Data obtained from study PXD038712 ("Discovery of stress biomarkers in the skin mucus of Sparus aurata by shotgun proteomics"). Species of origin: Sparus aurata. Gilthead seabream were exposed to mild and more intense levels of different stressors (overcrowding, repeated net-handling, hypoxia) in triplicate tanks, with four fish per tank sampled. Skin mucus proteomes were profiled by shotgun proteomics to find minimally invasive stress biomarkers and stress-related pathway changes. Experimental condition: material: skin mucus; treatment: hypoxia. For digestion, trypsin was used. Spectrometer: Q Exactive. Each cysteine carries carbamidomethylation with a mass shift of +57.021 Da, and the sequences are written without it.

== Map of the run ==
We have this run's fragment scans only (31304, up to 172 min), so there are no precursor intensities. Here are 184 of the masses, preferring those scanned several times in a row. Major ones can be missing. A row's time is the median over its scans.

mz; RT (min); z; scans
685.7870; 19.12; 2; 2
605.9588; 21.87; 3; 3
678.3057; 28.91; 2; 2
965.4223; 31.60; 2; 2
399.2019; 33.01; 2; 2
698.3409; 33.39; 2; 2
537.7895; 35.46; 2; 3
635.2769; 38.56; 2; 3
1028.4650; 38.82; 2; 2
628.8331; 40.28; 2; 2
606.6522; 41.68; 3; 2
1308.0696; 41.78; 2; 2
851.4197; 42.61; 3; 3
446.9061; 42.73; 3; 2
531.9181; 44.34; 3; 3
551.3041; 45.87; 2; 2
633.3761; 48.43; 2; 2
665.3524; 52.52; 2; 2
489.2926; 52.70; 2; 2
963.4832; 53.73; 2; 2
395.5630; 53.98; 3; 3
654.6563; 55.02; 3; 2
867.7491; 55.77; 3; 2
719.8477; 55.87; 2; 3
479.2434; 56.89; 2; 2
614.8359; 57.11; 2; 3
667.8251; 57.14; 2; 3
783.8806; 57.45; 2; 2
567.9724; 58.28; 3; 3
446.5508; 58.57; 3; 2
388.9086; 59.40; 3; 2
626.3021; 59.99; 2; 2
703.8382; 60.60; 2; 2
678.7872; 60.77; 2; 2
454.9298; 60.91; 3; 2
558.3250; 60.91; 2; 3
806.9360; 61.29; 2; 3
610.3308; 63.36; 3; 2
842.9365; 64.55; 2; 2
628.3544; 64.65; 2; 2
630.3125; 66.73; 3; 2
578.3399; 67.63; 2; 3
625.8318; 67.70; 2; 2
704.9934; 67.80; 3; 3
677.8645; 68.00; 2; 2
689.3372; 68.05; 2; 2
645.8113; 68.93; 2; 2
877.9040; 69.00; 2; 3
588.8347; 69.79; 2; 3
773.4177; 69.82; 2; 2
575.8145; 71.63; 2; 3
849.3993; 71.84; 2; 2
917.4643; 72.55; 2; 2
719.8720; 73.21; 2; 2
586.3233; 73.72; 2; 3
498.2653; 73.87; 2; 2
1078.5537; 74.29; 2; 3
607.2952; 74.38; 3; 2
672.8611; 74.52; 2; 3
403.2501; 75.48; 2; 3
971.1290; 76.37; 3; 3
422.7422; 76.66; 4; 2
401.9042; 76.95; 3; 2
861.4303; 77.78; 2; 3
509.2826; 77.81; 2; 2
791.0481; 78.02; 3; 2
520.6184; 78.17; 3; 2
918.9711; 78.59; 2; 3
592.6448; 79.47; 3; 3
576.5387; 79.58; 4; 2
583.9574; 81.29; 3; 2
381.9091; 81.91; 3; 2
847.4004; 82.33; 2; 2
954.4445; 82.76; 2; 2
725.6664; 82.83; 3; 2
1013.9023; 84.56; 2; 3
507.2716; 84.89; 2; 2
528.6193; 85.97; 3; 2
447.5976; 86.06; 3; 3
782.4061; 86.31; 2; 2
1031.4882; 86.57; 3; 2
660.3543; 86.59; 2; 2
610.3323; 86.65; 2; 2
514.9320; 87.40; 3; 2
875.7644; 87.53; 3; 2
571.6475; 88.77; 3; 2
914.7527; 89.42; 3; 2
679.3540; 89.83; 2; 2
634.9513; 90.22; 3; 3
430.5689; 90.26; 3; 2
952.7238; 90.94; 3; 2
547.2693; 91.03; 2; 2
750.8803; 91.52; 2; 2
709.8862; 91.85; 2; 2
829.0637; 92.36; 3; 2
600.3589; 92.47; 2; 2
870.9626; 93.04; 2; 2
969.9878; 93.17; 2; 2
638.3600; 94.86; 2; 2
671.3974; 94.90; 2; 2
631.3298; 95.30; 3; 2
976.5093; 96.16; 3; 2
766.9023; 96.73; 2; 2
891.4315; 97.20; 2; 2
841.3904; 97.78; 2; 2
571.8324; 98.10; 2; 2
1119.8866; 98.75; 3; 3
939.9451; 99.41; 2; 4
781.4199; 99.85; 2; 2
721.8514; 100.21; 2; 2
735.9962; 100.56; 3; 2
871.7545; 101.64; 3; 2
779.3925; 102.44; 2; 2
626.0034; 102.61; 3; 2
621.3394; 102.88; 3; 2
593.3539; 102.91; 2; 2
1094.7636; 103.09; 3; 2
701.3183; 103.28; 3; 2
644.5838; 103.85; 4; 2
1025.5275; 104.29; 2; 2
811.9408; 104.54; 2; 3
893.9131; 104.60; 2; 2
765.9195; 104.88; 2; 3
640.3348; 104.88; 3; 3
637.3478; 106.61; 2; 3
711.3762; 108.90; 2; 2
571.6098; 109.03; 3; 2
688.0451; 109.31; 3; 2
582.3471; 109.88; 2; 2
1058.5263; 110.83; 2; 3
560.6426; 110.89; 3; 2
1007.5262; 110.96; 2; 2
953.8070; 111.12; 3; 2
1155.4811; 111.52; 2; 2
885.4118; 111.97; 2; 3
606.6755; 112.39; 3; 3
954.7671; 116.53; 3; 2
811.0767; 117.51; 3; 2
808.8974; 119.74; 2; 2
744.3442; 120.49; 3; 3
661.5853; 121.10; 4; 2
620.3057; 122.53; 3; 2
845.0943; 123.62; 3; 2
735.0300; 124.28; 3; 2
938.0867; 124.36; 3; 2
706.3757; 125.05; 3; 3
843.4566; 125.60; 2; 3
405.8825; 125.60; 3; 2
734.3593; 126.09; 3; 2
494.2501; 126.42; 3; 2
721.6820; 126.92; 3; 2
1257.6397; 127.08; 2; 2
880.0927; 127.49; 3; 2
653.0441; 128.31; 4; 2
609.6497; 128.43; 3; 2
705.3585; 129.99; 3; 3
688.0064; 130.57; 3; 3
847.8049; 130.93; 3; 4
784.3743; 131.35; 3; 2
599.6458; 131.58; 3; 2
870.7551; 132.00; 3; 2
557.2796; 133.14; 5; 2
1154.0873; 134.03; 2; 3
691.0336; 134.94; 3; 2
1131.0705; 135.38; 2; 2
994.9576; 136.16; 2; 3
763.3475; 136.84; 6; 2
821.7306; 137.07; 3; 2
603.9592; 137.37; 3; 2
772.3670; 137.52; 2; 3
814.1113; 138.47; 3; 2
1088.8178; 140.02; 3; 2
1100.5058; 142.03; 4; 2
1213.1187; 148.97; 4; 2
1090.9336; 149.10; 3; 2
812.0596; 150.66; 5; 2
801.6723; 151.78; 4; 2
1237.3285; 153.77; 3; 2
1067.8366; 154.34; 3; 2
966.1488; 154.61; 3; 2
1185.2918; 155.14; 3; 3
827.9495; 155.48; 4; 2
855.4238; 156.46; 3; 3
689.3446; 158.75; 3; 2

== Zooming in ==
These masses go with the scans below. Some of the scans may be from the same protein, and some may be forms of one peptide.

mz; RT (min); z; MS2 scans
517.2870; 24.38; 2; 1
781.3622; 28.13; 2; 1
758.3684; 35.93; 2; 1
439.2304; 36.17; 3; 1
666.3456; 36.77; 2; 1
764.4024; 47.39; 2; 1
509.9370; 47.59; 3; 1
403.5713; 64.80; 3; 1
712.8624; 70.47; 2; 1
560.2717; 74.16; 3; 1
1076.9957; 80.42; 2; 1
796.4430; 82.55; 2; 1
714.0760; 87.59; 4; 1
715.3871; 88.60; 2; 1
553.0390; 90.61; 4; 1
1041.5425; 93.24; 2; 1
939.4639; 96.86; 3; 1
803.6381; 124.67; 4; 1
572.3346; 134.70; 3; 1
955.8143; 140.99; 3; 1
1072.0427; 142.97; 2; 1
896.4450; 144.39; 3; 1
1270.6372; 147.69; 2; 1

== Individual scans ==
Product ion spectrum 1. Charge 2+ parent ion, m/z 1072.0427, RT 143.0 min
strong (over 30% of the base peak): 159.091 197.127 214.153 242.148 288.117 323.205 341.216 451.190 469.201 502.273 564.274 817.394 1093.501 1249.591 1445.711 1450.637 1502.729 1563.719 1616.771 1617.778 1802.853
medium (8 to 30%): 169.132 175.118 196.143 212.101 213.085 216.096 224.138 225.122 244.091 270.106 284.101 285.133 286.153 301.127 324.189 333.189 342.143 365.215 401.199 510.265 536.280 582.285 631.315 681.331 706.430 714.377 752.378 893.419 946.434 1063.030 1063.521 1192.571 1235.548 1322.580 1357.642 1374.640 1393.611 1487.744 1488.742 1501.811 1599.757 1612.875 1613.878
Peaks accounted for:
365.215  y3+ +FAK
502.273  y4+ +H
631.315  y5+ +E
817.394  y6+ +W
946.434  y7+ +E
1093.501  y8+ +F
1192.571  y9+ +V
1249.591  y10+ +G
1445.711  y12+ +PV
1502.729  y13+ +G
1616.771  y14+ +N
1802.853  y15+ +W
242.148  b2+ +QI
341.216  b3+ +V
1599.757  y14-NH3+
893.419  y15-NH3++
224.138  b2-H2O+
225.122  b2-NH3+
323.205  b3-H2O+
324.189  b3-NH3+
510.265  b4-NH3+
681.331  b6-NH3+
214.153  a2+
1063.030  p-H2O++
1063.521  p-NH3++
169.132  internal-PV-CO
197.127  internal-PV
285.133  internal-HF
286.153  internal-VW
301.127  internal-WN
159.091  imm. W
1617.778  y14+ 13C
Likeliest peptide: QIVWNGPVGVFEWEHFAK
ID confidence: 0.99
From: Phosphoglycerate kinase (PGK2, A0A671UGW5)

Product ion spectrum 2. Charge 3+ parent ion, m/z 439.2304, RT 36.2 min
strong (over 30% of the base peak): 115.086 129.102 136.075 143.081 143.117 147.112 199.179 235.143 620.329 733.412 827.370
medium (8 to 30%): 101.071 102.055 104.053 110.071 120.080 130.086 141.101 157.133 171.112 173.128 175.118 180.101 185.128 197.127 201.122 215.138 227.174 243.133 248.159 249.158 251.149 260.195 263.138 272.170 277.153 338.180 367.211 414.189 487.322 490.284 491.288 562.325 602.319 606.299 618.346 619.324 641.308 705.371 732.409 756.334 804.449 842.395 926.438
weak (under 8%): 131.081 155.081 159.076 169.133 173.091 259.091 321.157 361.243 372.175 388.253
Peaks accounted for:
175.118  y1+ +R
641.308  y5+
321.157  y5++
756.334  y6+ +D
827.370  y7+ +A
414.189  y7++
926.438  y8+ +V
227.174  b2+ +LL
199.179  a2+
110.071  imm. H
136.075  imm. Y
Likeliest peptide: LLYVADTNNHR
ID confidence: 0.99
From: NHL repeat-containing protein 2 (NHLRC2, A0A671X1Z6)

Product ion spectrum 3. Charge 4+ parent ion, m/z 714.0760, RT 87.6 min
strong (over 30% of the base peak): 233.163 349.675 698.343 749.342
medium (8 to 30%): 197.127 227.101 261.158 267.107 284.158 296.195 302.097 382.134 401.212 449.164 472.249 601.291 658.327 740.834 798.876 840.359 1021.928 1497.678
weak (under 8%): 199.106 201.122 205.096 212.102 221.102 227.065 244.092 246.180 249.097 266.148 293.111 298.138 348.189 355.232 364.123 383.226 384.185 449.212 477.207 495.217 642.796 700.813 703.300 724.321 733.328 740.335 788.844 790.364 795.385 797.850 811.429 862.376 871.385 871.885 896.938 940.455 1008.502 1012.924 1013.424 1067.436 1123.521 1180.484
Peaks accounted for:
401.212  y3+ +PER
472.249  y4+ +A
601.291  y5+ +E
698.343  y6+ +P
349.675  y6++
811.429  y7+ +I
267.107  b2+ +EH
382.134  b3+ +D
495.217  b4+ +I
733.328  b12++
797.850  b13++ +E
871.385  b14++ +F
1021.928  b17++ +GED
384.185  y3-NH3+
249.097  b2-H2O+
364.123  b3-H2O+
477.207  b4-H2O+
642.796  b11-H2O++
724.321  b12-H2O++
788.844  b13-H2O++
862.376  b14-H2O++
1012.924  b17-H2O++
1013.424  b17-NH3++
199.106  internal-PE-CO
205.096  internal-FG
227.101  internal-PE
293.111  internal-YE
298.138  internal-PEA
302.097  internal-GED
449.164  internal-FGED
871.885  b14++ 13C
Likeliest peptide: EHDIKKDDGTYYEFGEDIPEAPER
ID confidence: 0.90
From: Asparagine--tRNA ligase, cytoplasmic (NARS1, A0A671V3Q9)
Probable second peptide in the scan: FLSPVVPNYDNVHPNYHK [z=3] - b2+ 261.158, b3+ 348.189, y5+ 658.327, y6+ 795.385, y8+ 1008.502, y9+ 1123.521, y12+ 1497.678

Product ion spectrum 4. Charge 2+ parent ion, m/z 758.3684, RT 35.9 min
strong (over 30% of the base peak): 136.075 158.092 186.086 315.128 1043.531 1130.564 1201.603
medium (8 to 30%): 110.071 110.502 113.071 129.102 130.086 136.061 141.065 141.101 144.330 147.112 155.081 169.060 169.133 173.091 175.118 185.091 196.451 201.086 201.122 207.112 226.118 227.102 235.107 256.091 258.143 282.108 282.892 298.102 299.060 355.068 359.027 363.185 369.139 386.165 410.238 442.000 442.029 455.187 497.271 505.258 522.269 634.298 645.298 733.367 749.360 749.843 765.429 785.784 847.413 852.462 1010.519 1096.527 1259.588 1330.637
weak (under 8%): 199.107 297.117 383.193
Peaks accounted for:
147.112  y1+ +K
363.185  y3+ +SE
505.258  y5+ +AA
634.298  y6+ +E
733.367  y7+ +V
847.413  y8+ +N
1043.531  y10+ +PV
522.269  y10++
1130.564  y11+ +S
1201.603  y12+ +A
1330.637  y13+ +E
186.086  b2+ +NA
315.128  b3+ +E
386.165  b4+ +A
129.102  y1-H2O+
130.086  y1-NH3+
258.143  y2-H2O+
169.060  b2-NH3+
297.117  b3-H2O+
298.102  b3-NH3+
369.139  b4-NH3+
455.187  b5-H2O+
158.092  a2+
749.360  p-H2O++
749.843  p-NH3++
173.091  internal-AE-CO
185.091  internal-SP
201.086  internal-AE
410.238  internal-PVNV
Likeliest peptide: NAEASPVNVEAASEK
ID confidence: 0.99
From: E3 ubiquitin-protein ligase RING2 (RNF2, A0A671XZJ5)

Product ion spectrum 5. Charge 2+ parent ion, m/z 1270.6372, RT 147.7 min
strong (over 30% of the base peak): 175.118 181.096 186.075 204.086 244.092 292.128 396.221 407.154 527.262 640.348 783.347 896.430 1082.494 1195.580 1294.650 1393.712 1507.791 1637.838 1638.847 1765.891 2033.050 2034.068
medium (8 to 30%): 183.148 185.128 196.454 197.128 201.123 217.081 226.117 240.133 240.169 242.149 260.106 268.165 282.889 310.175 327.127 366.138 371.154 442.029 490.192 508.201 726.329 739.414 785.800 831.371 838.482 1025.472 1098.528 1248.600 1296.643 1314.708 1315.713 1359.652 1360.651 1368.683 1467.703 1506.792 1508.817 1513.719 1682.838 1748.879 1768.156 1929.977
Peaks accounted for:
310.175  y2+ +YK
726.329  y6+
783.347  y7+ +G
896.430  y8+ +I
1025.472  y9+ +E
1082.494  y10+ +G
1195.580  y11+ +L
1294.650  y12+ +V
1393.712  y13+ +V
1506.792  y14+ +I
1637.838  y15+ +M
1765.891  y16+ +Q
2033.050  y19+ +PGI
292.128  b2+ +YQ
407.154  b3+ +D
508.201  b4+ +T
1748.879  y16-NH3+
490.192  b4-H2O+
217.081  internal-DT
242.149  internal-IQ
244.092  internal-QD
260.106  internal-QM
268.165  internal-PGI
371.154  internal-DTPG
396.221  internal-PGIQ
527.262  internal-PGIQM
640.348  internal-PGIQMI
1507.791  y14+ 13C
1638.847  y15+ 13C
2034.068  y19+ 13C
Likeliest peptide: YQDTPGIQMIVVLGEIGGTEEYK
ID confidence: 0.99
From: ATP-citrate synthase (ACLY, A0A671Y113)

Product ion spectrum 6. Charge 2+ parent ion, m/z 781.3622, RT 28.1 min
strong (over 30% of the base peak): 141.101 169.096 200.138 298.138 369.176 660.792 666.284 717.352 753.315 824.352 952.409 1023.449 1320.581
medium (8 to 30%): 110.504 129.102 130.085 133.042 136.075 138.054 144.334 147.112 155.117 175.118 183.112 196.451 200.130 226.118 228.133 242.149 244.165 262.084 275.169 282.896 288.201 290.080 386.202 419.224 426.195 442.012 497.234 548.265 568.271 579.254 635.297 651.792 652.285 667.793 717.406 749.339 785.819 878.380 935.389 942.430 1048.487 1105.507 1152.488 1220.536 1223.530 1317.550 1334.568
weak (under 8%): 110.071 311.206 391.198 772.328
Peaks accounted for:
147.112  y1+ +K
275.169  y3+ +GA
579.254  y6+ +GCS
666.284  y7+ +S
753.315  y8+ +S
824.352  y9+ +A
952.409  y10+ +Q
1023.449  y11+ +A
1152.488  y12+ +E
1223.530  y13+ +A
1320.581  y14+ +P
660.792  y14++
242.149  b3+ +AGL
129.102  y1-H2O+
130.085  y1-NH3+
200.138  y2-H2O+
935.389  y10-NH3+
651.792  y14-H2O++
652.285  y14-NH3++
141.101  internal-PA-CO
169.096  internal-PA
298.138  internal-PAE
369.176  internal-PAEA
497.234  internal-PAEAQ
568.271  internal-PAEAQA
133.042  imm. C(cam)
Likeliest peptide: AGLPAEAQASSGCSGAK
ID confidence: 0.90
From: ATP-citrate synthase (ACLY, A0A671Y113)

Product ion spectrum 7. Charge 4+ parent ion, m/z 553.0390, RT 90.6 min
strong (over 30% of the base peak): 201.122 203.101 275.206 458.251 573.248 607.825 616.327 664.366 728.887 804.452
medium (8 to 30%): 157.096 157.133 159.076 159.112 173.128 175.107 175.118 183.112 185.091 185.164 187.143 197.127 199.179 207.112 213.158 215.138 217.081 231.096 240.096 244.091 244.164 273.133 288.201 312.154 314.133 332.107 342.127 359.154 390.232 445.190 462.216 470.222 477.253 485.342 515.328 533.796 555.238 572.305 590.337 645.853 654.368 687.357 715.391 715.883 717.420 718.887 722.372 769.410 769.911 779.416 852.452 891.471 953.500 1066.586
Peaks accounted for:
275.206  y2+ +KK
390.232  y3+ +D
616.327  y5+ +PE
715.391  y6+ +V
852.452  y7+ +H
953.500  y8+ +T
477.253  y8++
1066.586  y9+ +L
533.796  y9++
590.337  y10++ +L
654.368  y11++ +Q
718.887  y12++ +E
769.410  y13++ +T
201.122  b2+ +LS
445.190  b4+ +ED
573.248  b5+ +Q
645.853  y11-NH3++
183.112  b2-H2O+
312.154  b3-H2O+
555.238  b5-H2O+
173.128  a2+
332.107  internal-SED
342.127  internal-PED
359.154  internal-TEQ
470.222  internal-PEDK
769.911  y13++ 13C
Likeliest peptide: LSEDQVTEQLLTHVPEDKK
ID confidence: 0.99
From: ATP-citrate synthase (ACLY, A0A671Y113)

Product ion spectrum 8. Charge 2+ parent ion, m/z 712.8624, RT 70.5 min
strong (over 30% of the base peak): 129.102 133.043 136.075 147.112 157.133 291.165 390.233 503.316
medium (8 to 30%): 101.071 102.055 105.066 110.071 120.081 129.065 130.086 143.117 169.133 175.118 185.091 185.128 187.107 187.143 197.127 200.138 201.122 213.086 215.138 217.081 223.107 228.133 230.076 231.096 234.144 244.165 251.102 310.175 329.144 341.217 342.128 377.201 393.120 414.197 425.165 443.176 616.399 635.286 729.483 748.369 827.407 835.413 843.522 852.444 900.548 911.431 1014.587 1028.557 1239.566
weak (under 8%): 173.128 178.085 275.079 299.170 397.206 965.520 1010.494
Peaks accounted for:
147.112  y1+ +K
234.144  y2+ +S
291.165  y3+ +G
390.233  y4+ +V
503.316  y5+ +L
616.399  y6+ +I
729.483  y7+ +L
843.522  y8+ +N
900.548  y9+ +G
1014.587  y10+ +N
251.102  b2+ +YS
129.102  y1-H2O+
130.086  y1-NH3+
393.120  b3-H2O+
223.107  a2+
341.217  internal-NLI
133.043  imm. C(cam)
136.075  imm. Y
Likeliest peptide: YSCNGNLILVGSK
ID confidence: 0.99
From: C3/C5 convertase (LOC115594248, A0A671VFB9)

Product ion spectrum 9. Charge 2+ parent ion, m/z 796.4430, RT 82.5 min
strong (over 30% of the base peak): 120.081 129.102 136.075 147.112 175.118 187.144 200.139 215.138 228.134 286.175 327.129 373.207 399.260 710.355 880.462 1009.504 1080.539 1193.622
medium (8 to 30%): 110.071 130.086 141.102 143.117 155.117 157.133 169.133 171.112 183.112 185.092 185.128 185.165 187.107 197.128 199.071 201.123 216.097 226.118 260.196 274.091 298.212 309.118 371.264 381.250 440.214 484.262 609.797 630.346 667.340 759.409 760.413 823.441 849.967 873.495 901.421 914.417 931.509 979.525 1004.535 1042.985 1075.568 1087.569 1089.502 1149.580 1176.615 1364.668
Peaks accounted for:
175.118  y1+ +R
484.262  y4+ +AHT
710.355  y6+ +PE
823.441  y7+ +I
880.462  y8+ +G
1009.504  y9+ +E
1080.539  y10+ +A
1193.622  y11+ +I
215.138  b2+ +TI
286.175  b3+ +A
399.260  b4+ +I
197.128  b2-H2O+
381.250  b4-H2O+
187.144  a2+
371.264  a4+
143.117  internal-GI-CO
157.133  internal-IA-CO
171.112  internal-GI
185.128  internal-IA
298.212  internal-IAI
110.071  imm. H
Likeliest peptide: TIAIIAEGIPEAHTR
ID confidence: 0.99
From: a variant or close relative of ATP-citrate synthase (ACLY, A0A671Y113)

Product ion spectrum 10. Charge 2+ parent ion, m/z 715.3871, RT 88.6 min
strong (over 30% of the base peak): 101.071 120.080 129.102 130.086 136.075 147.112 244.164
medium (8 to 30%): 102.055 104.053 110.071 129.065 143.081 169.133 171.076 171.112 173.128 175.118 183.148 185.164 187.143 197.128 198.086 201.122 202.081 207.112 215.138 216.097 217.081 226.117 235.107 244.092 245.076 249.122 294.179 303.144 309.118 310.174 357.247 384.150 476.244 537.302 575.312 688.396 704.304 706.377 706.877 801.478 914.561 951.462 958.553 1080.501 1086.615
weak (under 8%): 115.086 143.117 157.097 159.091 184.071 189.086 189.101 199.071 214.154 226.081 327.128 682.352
Peaks accounted for:
175.118  y1+ +R
476.244  y4+ +ATE
575.312  y5+ +V
688.396  y6+ +L
801.478  y7+ +L
914.561  y8+ +L
706.377  p-H2O++
101.071  imm. Q
102.055  imm. E
706.877  p-H2O++ 13C
Likeliest peptide: ADNSQLLLVATER
ID confidence: 0.90
Could also be: QSQGAGSGLSSLLPK [0.05]
More than one sequence is compatible with the scan.
From: Isoleucine--tRNA ligase, mitochondrial (IARS2, A0A671VXN5)
Probable second peptide in the scan: GGSFENNWNIYK [z=2] - y1+ 147.112, b3+ 202.081, y2+ 310.174, y4+ 537.302, y7+ 951.462, y8+ 1080.501

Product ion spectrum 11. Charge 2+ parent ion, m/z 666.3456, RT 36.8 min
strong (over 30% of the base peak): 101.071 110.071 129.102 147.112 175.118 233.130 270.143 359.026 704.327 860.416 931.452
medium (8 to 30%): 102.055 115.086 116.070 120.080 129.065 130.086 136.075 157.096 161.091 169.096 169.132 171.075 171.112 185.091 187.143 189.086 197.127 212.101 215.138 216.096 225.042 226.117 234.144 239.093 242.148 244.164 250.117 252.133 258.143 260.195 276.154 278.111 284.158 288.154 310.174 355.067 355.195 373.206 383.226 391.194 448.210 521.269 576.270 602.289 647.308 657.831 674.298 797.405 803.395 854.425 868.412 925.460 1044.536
Peaks accounted for:
175.118  y1+ +R
391.194  y3+ +TD
448.210  y4+ +G
576.270  y5+ +Q
647.308  y6+ +A
704.327  y7+ +G
803.395  y8+ +V
860.416  y9+ +G
931.452  y10+ +A
1044.536  y11+ +L
288.154  b3+ +VST
169.096  b2-H2O+
270.143  b3-H2O+
383.226  b4-H2O+
657.831  p-NH3++
242.148  internal-LAG
373.206  internal-STLA
101.071  imm. Q
Likeliest peptide: VSTLAGVGAQGTDR
ID confidence: 0.90
From: NHL repeat-containing protein 2 (NHLRC2, A0A671X1Z6)

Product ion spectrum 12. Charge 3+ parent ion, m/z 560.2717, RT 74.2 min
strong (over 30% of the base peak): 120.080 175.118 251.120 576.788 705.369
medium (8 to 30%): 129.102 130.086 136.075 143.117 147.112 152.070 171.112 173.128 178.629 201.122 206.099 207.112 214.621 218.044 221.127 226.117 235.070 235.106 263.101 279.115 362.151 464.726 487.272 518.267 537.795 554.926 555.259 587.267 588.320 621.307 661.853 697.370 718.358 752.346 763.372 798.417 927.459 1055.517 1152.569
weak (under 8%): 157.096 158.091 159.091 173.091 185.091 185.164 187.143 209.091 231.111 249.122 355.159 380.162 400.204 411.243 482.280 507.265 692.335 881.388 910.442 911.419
Peaks accounted for:
175.118  y1+ +R
411.243  y3+ +HV
482.280  y4+ +A
697.370  y6+ +NT
798.417  y7+ +T
927.459  y8+ +E
1055.517  y9+ +Q
1152.569  y10+ +P
576.788  y10++
279.115  b2+ +MF
380.162  b3+ +T
752.346  b6+ +FPQ
881.388  b7+ +E
158.091  y1-NH3+
692.335  y12-NH3++
362.151  b3-H2O+
251.120  a2+
355.159  internal-PQE
120.080  imm. F
Likeliest peptide: MFTFPQETNTAHVR
ID confidence: 0.98
From: Pentraxin family member (A0A671TPJ8)

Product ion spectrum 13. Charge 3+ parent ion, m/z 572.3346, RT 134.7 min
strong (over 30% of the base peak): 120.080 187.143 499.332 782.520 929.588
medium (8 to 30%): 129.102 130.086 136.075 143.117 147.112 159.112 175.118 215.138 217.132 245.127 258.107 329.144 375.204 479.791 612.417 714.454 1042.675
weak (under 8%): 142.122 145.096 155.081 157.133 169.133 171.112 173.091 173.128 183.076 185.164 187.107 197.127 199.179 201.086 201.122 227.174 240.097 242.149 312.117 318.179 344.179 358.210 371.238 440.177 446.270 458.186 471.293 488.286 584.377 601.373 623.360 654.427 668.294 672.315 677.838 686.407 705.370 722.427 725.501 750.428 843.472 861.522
Peaks accounted for: no assignments
Likeliest peptide: unassigned

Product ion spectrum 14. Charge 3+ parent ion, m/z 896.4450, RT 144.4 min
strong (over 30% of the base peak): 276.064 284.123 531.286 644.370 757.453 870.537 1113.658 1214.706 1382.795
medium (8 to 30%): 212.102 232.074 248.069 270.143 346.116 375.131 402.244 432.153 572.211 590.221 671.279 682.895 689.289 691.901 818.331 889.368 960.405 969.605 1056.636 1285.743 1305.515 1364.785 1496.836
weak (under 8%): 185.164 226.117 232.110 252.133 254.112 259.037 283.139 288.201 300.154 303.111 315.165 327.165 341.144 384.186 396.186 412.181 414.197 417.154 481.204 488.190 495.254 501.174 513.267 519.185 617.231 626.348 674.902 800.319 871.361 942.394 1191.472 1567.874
Peaks accounted for:
288.201  y2+ +LR
402.244  y3+ +N
531.286  y4+ +E
644.370  y5+ +L
757.453  y6+ +L
870.537  y7+ +I
969.605  y8+ +V
1056.636  y9+ +S
1113.658  y10+ +G
1214.706  y11+ +T
1285.743  y12+ +A
1382.795  y13+ +P
691.901  y13++
1496.836  y14+ +N
1567.874  y15+ +A
276.064  b2+ +DC
375.131  b3+ +V
432.153  b4+ +G
519.185  b5+ +S
590.221  b6+ +A
689.289  b7+ +V
818.331  b8+ +E
889.368  b9+ +A
960.405  b10+ +A
1191.472  b12+ +CA
1305.515  b13+ +N
1364.785  y13-H2O+
682.895  y13-H2O++
501.174  b5-H2O+
572.211  b6-H2O+
671.279  b7-H2O+
800.319  b8-H2O+
871.361  b9-H2O+
942.394  b10-H2O+
248.069  a2+
212.102  internal-NP
232.074  internal-AC
252.133  internal-PAT-H2O
270.143  internal-PAT
283.139  internal-ANP
300.154  internal-AVE
303.111  internal-AAC
315.165  internal-VGSA
327.165  internal-PATG
346.116  internal-CAN
384.186  internal-NPAT
414.197  internal-PATGS
417.154  internal-ACAN
513.267  internal-PATGSV
Likeliest peptide: DCVGSAVEAACANPATGSVILLENLR
ID confidence: 0.99
From: Phosphoglycerate kinase (PGK2, A0A671UGW5)

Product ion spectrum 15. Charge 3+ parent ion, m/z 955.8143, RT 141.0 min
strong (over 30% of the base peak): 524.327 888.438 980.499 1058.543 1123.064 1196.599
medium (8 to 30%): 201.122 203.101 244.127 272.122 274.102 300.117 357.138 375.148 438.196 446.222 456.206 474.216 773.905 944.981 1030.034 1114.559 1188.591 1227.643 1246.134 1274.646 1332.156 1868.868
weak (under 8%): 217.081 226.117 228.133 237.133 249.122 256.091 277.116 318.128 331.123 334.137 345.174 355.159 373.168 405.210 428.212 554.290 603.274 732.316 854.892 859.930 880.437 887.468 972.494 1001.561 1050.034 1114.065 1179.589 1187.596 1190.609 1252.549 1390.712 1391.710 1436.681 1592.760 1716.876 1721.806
Peaks accounted for:
524.327  y4+
887.468  y7+ +FTD
1227.643  y11+
1390.712  y12+ +Y
773.905  y13++ +R
859.930  y15++ +GD
888.438  y16++ +G
944.981  y17++ +I
980.499  y18++ +A
1030.034  y19++ +V
1058.543  y20++ +G
1123.064  y21++ +E
1196.599  y22++ +F
1246.134  y23++ +V
1274.646  y24++ +G
1332.156  y25++ +D
203.101  b2+ +TT
318.128  b3+ +D
375.148  b4+ +G
474.216  b5+ +V
1050.034  y20-NH3++
1114.065  y21-H2O++
1114.559  y21-NH3++
1187.596  y22-H2O++
300.117  b3-H2O+
357.138  b4-H2O+
456.206  b5-H2O+
603.274  b6-H2O+
732.316  b7-H2O+
446.222  a5+
217.081  internal-TD
226.117  internal-GSV-H2O
228.133  internal-GVA
237.133  internal-HV
244.127  internal-GSV
249.122  internal-FT
256.091  internal-TDG-H2O
272.122  internal-DGV
274.102  internal-TDG
277.116  internal-FE
334.137  internal-FEG
373.168  internal-TDGV
1391.710  y12+ 13C
Likeliest peptide: TTDGVFEGVAIGGDRYPGSVFTDHVLR
ID confidence: 0.99
From: a variant or close relative of ATP-citrate synthase (ACLY, A0A671Y113)

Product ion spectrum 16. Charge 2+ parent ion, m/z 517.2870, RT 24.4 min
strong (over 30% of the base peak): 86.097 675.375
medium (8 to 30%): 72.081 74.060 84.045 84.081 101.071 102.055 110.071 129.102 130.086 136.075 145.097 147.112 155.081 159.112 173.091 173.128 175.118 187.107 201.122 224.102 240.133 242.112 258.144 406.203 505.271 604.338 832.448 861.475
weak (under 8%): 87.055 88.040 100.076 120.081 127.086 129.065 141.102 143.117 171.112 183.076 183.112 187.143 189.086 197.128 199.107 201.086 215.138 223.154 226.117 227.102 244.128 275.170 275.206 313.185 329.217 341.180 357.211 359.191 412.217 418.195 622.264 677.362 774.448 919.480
Peaks accounted for:
175.118  y1+ +R
406.203  y4+ +GSS
505.271  y5+ +V
604.338  y6+ +V
675.375  y7+ +A
774.448  y8+ +V
861.475  y9+ +S
173.091  b2+ +AT
359.191  b4+ +SV
155.081  b2-H2O+
242.112  b3-H2O+
341.180  b4-H2O+
412.217  b5-H2O+
145.097  a2+
226.117  internal-VGS-H2O
240.133  internal-SVA-H2O
244.128  internal-VGS
258.144  internal-SVA
357.211  internal-SVAV
72.081  imm. V
74.060  imm. T
Likeliest peptide: ATSVAVVGSSR
ID confidence: 0.99
From: Apoptosis inducing factor mitochondria associated 4 (aifm4, A0A671XKV5)

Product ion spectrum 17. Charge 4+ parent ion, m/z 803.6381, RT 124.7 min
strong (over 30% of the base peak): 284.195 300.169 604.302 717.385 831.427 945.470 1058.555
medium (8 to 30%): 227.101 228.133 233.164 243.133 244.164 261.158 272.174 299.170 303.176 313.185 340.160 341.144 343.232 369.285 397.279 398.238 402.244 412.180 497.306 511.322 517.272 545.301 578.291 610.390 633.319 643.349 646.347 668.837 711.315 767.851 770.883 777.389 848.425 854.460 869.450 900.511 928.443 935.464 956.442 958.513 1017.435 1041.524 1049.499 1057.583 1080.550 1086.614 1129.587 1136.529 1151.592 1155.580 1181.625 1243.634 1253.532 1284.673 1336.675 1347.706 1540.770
Peaks accounted for:
545.301  y5+
646.347  y6+ +T
777.389  y7+ +M
848.425  y8+ +A
935.464  y9+ +S
1049.499  y10+ +N
1136.529  y11+ +S
243.133  b2+ +EI
299.170  internal-LNA
340.160  internal-PNQ
Likeliest peptide: EIPNQPPMDAHTANFLLNASNSAMTPATTR isolated at M+1
ID confidence: 0.65
Could also be: EIPN(deam)QPPMDAHTANFLLNASNSAMTPATTR [0.10]; EIPNQPPMDAHTAN(deam)FLLNASNSAMTPATTR [0.05]; EIPNQPPMDAHTANFLLN(deam)ASNSAMTPATTR [0.05]
The 1 Da shift has two readings: isotope or deamidation.
From: ATP-citrate synthase (ACLY, A0A671Y113)

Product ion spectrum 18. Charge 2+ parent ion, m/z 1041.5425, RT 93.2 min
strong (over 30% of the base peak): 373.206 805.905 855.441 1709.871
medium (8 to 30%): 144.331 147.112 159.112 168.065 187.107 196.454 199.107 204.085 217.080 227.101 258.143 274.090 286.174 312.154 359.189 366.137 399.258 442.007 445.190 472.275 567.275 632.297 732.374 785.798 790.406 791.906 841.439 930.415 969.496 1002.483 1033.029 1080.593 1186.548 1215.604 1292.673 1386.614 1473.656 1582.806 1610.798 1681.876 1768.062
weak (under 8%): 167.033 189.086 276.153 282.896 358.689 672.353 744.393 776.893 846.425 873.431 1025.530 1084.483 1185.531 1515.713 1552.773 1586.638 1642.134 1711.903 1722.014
Peaks accounted for:
147.112  y1+ +K
276.153  y2+ +E
373.206  y3+ +P
472.275  y4+ +V
790.406  y7+ +GNF
1002.483  y9+ +PD
1215.604  y11+ +GR
1552.773  y14+ +SHL
776.893  y14++
187.107  b2+ +SV
286.174  b3+ +V
399.258  b4+ +L
1080.593  b10+
1292.673  b12+ +PD
732.374  b14++ +GN
1610.798  b15+ +F
805.905  b15++
1709.871  b16+ +V
855.441  b16++
258.143  y2-H2O+
846.425  b16-H2O++
159.112  a2+
1582.806  a15+
1681.876  a16+
1033.029  p-NH3++
199.107  internal-PE-CO
227.101  internal-PE
Likeliest peptide: SVVLMSHLGRPDGNFVPEK
ID confidence: 0.99
From: Phosphoglycerate kinase (PGK2, A0A671UGW5)

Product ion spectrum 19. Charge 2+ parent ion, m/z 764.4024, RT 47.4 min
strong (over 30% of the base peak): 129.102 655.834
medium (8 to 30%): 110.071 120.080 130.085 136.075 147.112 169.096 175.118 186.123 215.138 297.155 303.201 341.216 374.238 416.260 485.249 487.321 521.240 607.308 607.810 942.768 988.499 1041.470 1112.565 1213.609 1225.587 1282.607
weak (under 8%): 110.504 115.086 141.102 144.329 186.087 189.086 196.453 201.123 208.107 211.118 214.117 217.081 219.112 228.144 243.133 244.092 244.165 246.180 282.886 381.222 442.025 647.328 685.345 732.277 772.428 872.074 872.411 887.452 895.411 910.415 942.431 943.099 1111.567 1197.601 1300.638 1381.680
Peaks accounted for:
147.112  y1+ +K
246.180  y2+ +V
303.201  y3+ +G
374.238  y4+ +A
487.321  y5+ +L
1300.638  y13+
228.144  b2+ +AR
685.345  b6+
1041.470  b10+
521.240  b10++
1225.587  b12+ +LA
1282.607  b13+ +G
1381.680  b14+ +V
129.102  y1-H2O+
130.085  y1-NH3+
211.118  b2-NH3+
1197.601  a12+
341.216  internal-LAGV
Likeliest peptide: ARPLSCPGSDLAGVK
ID confidence: 0.99
From: Apoptosis inducing factor mitochondria associated 4 (aifm4, A0A671XKV5)

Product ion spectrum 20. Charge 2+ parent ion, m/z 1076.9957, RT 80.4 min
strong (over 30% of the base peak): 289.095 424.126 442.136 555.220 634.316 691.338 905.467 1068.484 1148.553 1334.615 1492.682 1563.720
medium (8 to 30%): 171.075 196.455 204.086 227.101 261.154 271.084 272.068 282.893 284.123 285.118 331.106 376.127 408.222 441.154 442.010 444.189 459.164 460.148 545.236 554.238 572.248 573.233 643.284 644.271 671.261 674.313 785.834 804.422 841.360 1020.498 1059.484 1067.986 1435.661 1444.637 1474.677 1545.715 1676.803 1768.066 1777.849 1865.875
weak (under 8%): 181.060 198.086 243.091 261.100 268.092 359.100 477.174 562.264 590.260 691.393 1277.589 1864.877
Peaks accounted for:
261.154  y2+ +NK
408.222  y3+ +F
634.316  y5+ +PE
691.338  y6+ +G
804.422  y7+ +L
905.467  y8+ +T
1020.498  y9+ +D
1148.553  y11+ +AG
1277.589  y12+ +E
1334.615  y13+ +G
1435.661  y14+ +T
1492.682  y15+ +G
1563.720  y16+ +A
1676.803  y17+ +L
1777.849  y18+ +T
1864.877  y19+ +S
289.095  b2+ +QC
376.127  b3+ +S
477.174  b4+ +T
590.260  b5+ +L
674.313  y6-NH3+
1474.677  y15-H2O+
1545.715  y16-H2O+
271.084  b2-H2O+
272.068  b2-NH3+
359.100  b3-NH3+
459.164  b4-H2O+
460.148  b4-NH3+
572.248  b5-H2O+
573.233  b5-NH3+
643.284  b6-H2O+
644.271  b6-NH3+
1444.637  b15-H2O+
261.100  a2+
562.264  a5+
1067.986  p-H2O++
1068.484  p-NH3++
227.101  internal-PE
284.123  internal-GPE
Likeliest peptide: QCSTLAGTGEAGDTLGPEFNK
ID confidence: 0.99
From: NHL repeat-containing protein 2 (NHLRC2, A0A671X1Z6)

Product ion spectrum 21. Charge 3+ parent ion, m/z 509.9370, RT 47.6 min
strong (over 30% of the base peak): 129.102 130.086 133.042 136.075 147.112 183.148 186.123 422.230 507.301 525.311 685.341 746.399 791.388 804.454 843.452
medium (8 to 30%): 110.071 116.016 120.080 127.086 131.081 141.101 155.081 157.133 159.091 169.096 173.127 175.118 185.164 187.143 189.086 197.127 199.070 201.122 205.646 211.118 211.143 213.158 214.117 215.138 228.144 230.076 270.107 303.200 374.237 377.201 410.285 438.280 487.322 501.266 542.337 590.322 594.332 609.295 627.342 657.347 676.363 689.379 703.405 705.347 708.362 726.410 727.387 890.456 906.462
Same neutral mass as scan 19, in a different charge state and at about the same time. The peaks in common include that scan's b2+, b6+, y1+, y3+, y4+ and y5+.
Peaks accounted for:
147.112  y1+ +K
303.200  y3+ +GV
374.237  y4+ +A
487.322  y5+ +L
689.379  y7+ +SD
746.399  y8+ +G
843.452  y9+ +P
422.230  y9++
228.144  b2+ +AR
438.280  b4+ +PL
525.311  b5+ +S
685.341  b6+ +C
129.102  y1-H2O+
130.086  y1-NH3+
211.118  b2-NH3+
507.301  b5-H2O+
410.285  a4+
657.347  a6+
133.042  imm. C(cam)
Likeliest peptide: ARPLSCPGSDLAGVK
ID confidence: 0.99
From: Apoptosis inducing factor mitochondria associated 4 (aifm4, A0A671XKV5)

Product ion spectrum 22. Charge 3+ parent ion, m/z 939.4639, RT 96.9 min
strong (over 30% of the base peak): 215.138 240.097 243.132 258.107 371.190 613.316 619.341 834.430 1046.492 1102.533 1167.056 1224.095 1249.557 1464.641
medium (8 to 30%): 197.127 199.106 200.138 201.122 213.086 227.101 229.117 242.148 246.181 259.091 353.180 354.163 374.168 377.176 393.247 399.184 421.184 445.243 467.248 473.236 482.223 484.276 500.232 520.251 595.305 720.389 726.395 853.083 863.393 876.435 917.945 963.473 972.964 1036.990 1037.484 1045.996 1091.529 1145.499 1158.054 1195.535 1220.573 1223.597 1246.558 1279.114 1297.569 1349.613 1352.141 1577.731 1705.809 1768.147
Peaks accounted for:
246.181  y2+ +VK
393.247  y3+ +F
197.127  y3++
619.341  y5+ +PE
720.389  y6+ +T
834.430  y7+ +N
963.473  y8+ +E
1091.529  y9+ +Q
1220.573  y10+ +E
1349.613  y11+ +E
1464.641  y12+ +D
1577.731  y13+ +I
1705.809  y14+ +K
1045.996  y17++ +EQQ
1102.533  y18++ +L
1167.056  y19++ +E
1223.597  y20++ +L
1352.141  y22++ +EQ
243.132  b2+ +LE
371.190  b3+ +Q
484.276  b4+ +L
613.316  b5+ +E
726.395  b6+ +L
473.236  y8-H2O++
972.964  y16-NH3++
1036.990  y17-H2O++
1037.484  y17-NH3++
1158.054  y19-H2O++
1279.114  y21-NH3++
353.180  b3-H2O+
354.163  b3-NH3+
467.248  b4-NH3+
595.305  b5-H2O+
215.138  a2+
199.106  internal-TP
201.122  internal-ID-CO
227.101  internal-PE
229.117  internal-ID
240.097  internal-EQ-H2O
242.148  internal-QL
258.107  internal-EQ
259.091  internal-EE
374.168  internal-PEF
500.232  internal-EQLE
1046.492  y17++ 13C
Likeliest peptide: LEQLELEQQKIDEEQENTPEFVK
ID confidence: 0.99
From: Family with sequence similarity 107 member B (fam107b, A0A671VKJ3)

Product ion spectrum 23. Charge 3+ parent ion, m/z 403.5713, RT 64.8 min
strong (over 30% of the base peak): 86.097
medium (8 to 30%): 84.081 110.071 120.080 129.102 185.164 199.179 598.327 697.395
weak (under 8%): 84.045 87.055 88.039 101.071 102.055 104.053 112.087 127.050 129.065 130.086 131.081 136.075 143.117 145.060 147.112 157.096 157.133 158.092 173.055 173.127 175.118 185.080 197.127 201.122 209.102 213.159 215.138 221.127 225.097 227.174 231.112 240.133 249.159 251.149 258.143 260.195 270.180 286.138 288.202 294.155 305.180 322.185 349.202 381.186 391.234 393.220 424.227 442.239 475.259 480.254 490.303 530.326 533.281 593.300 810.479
Peaks accounted for:
147.112  y1+ +K
305.180  y3+ +SA
442.239  y4+ +H
598.327  y6+ +GV
697.395  y7+ +V
349.202  y7++
810.479  y8+ +I
173.055  b2+ +DG
286.138  b3+ +L
129.102  y1-H2O+
130.086  y1-NH3+
201.122  y2-NH3+
424.227  y4-H2O+
88.039  a1+
145.060  a2+
258.143  a3+
157.096  internal-VG
185.164  internal-IV-CO
199.179  internal-LI-CO
213.159  internal-IV
225.097  internal-HS
227.174  internal-LI
270.180  internal-IVG
294.155  internal-GVH
381.186  internal-GVHS
393.220  internal-VGVH
84.081  imm. K-NH3
86.097  imm. L/I
110.071  imm. H
Likeliest peptide: DGLIIVGVHSAK
ID confidence: 0.99
From: NHL repeat-containing protein 2 (NHLRC2, A0A671X1Z6)

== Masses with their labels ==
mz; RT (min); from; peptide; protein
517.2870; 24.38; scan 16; ATSVAVVGSSR; aifm4
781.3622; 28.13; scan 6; AGLPAEAQASSGCSGAK; ACLY
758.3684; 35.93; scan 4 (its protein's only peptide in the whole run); NAEASPVNVEAASEK; RNF2 (rests on one peptide)
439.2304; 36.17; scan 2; LLYVADTNNHR; NHLRC2
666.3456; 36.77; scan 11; VSTLAGVGAQGTDR; NHLRC2
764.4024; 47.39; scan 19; ARPLSCPGSDLAGVK; aifm4
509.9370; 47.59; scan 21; ARPLSCPGSDLAGVK; aifm4
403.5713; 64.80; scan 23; DGLIIVGVHSAK; NHLRC2
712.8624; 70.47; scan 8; YSCNGNLILVGSK; C3/C5 convertase (A0A671VFB9)
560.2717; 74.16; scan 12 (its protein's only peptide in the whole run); MFTFPQETNTAHVR; Pentraxin family member (A0A671TPJ8) (rests on one peptide)
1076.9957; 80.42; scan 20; QCSTLAGTGEAGDTLGPEFNK; NHLRC2
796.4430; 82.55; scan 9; TIAIIAEGIPEAHTR; a variant or close relative of ACLY
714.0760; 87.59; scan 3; EHDIKKDDGTYYEFGEDIPEAPER; NARS1
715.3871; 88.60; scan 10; ADNSQLLLVATER; IARS2
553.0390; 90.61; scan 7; LSEDQVTEQLLTHVPEDKK; ACLY
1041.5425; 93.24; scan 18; SVVLMSHLGRPDGNFVPEK; PGK2
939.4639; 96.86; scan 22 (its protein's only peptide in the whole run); LEQLELEQQKIDEEQENTPEFVK; fam107b (rests on one peptide)
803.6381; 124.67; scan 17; EIPNQPPMDAHTANFLLNASNSAMTPATTR isolated at M+1 (uncertain); ACLY
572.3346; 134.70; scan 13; no label; -
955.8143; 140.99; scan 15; TTDGVFEGVAIGGDRYPGSVFTDHVLR; a variant or close relative of ACLY
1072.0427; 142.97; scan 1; QIVWNGPVGVFEWEHFAK; PGK2
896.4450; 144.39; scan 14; DCVGSAVEAACANPATGSVILLENLR; PGK2
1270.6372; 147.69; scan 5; YQDTPGIQMIVVLGEIGGTEEYK; ACLY

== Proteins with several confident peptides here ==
- Scans 1, 14 and 18: 3 peptides of Phosphoglycerate kinase (PGK2, A0A671UGW5). These scans cover residues 57-75, 98-123 and 334-351 of its 418 residues.
- Scans 2, 11, 20 and 23: 4 peptides of NHL repeat-containing protein 2 (NHLRC2, A0A671X1Z6). These scans cover residues 106-117, 306-319, 501-521 and 538-548 of its 719 residues.
- Scans 5, 6, 7, 9, 15 and 17: 6 peptides of ATP-citrate synthase (ACLY, A0A671Y113) or of its close relatives.
- Scans 16, 19 and 21: 2 peptides of Apoptosis inducing factor mitochondria associated 4 (aifm4, A0A671XKV5). These scans cover residues 243-257 and 297-307 of its 537 residues.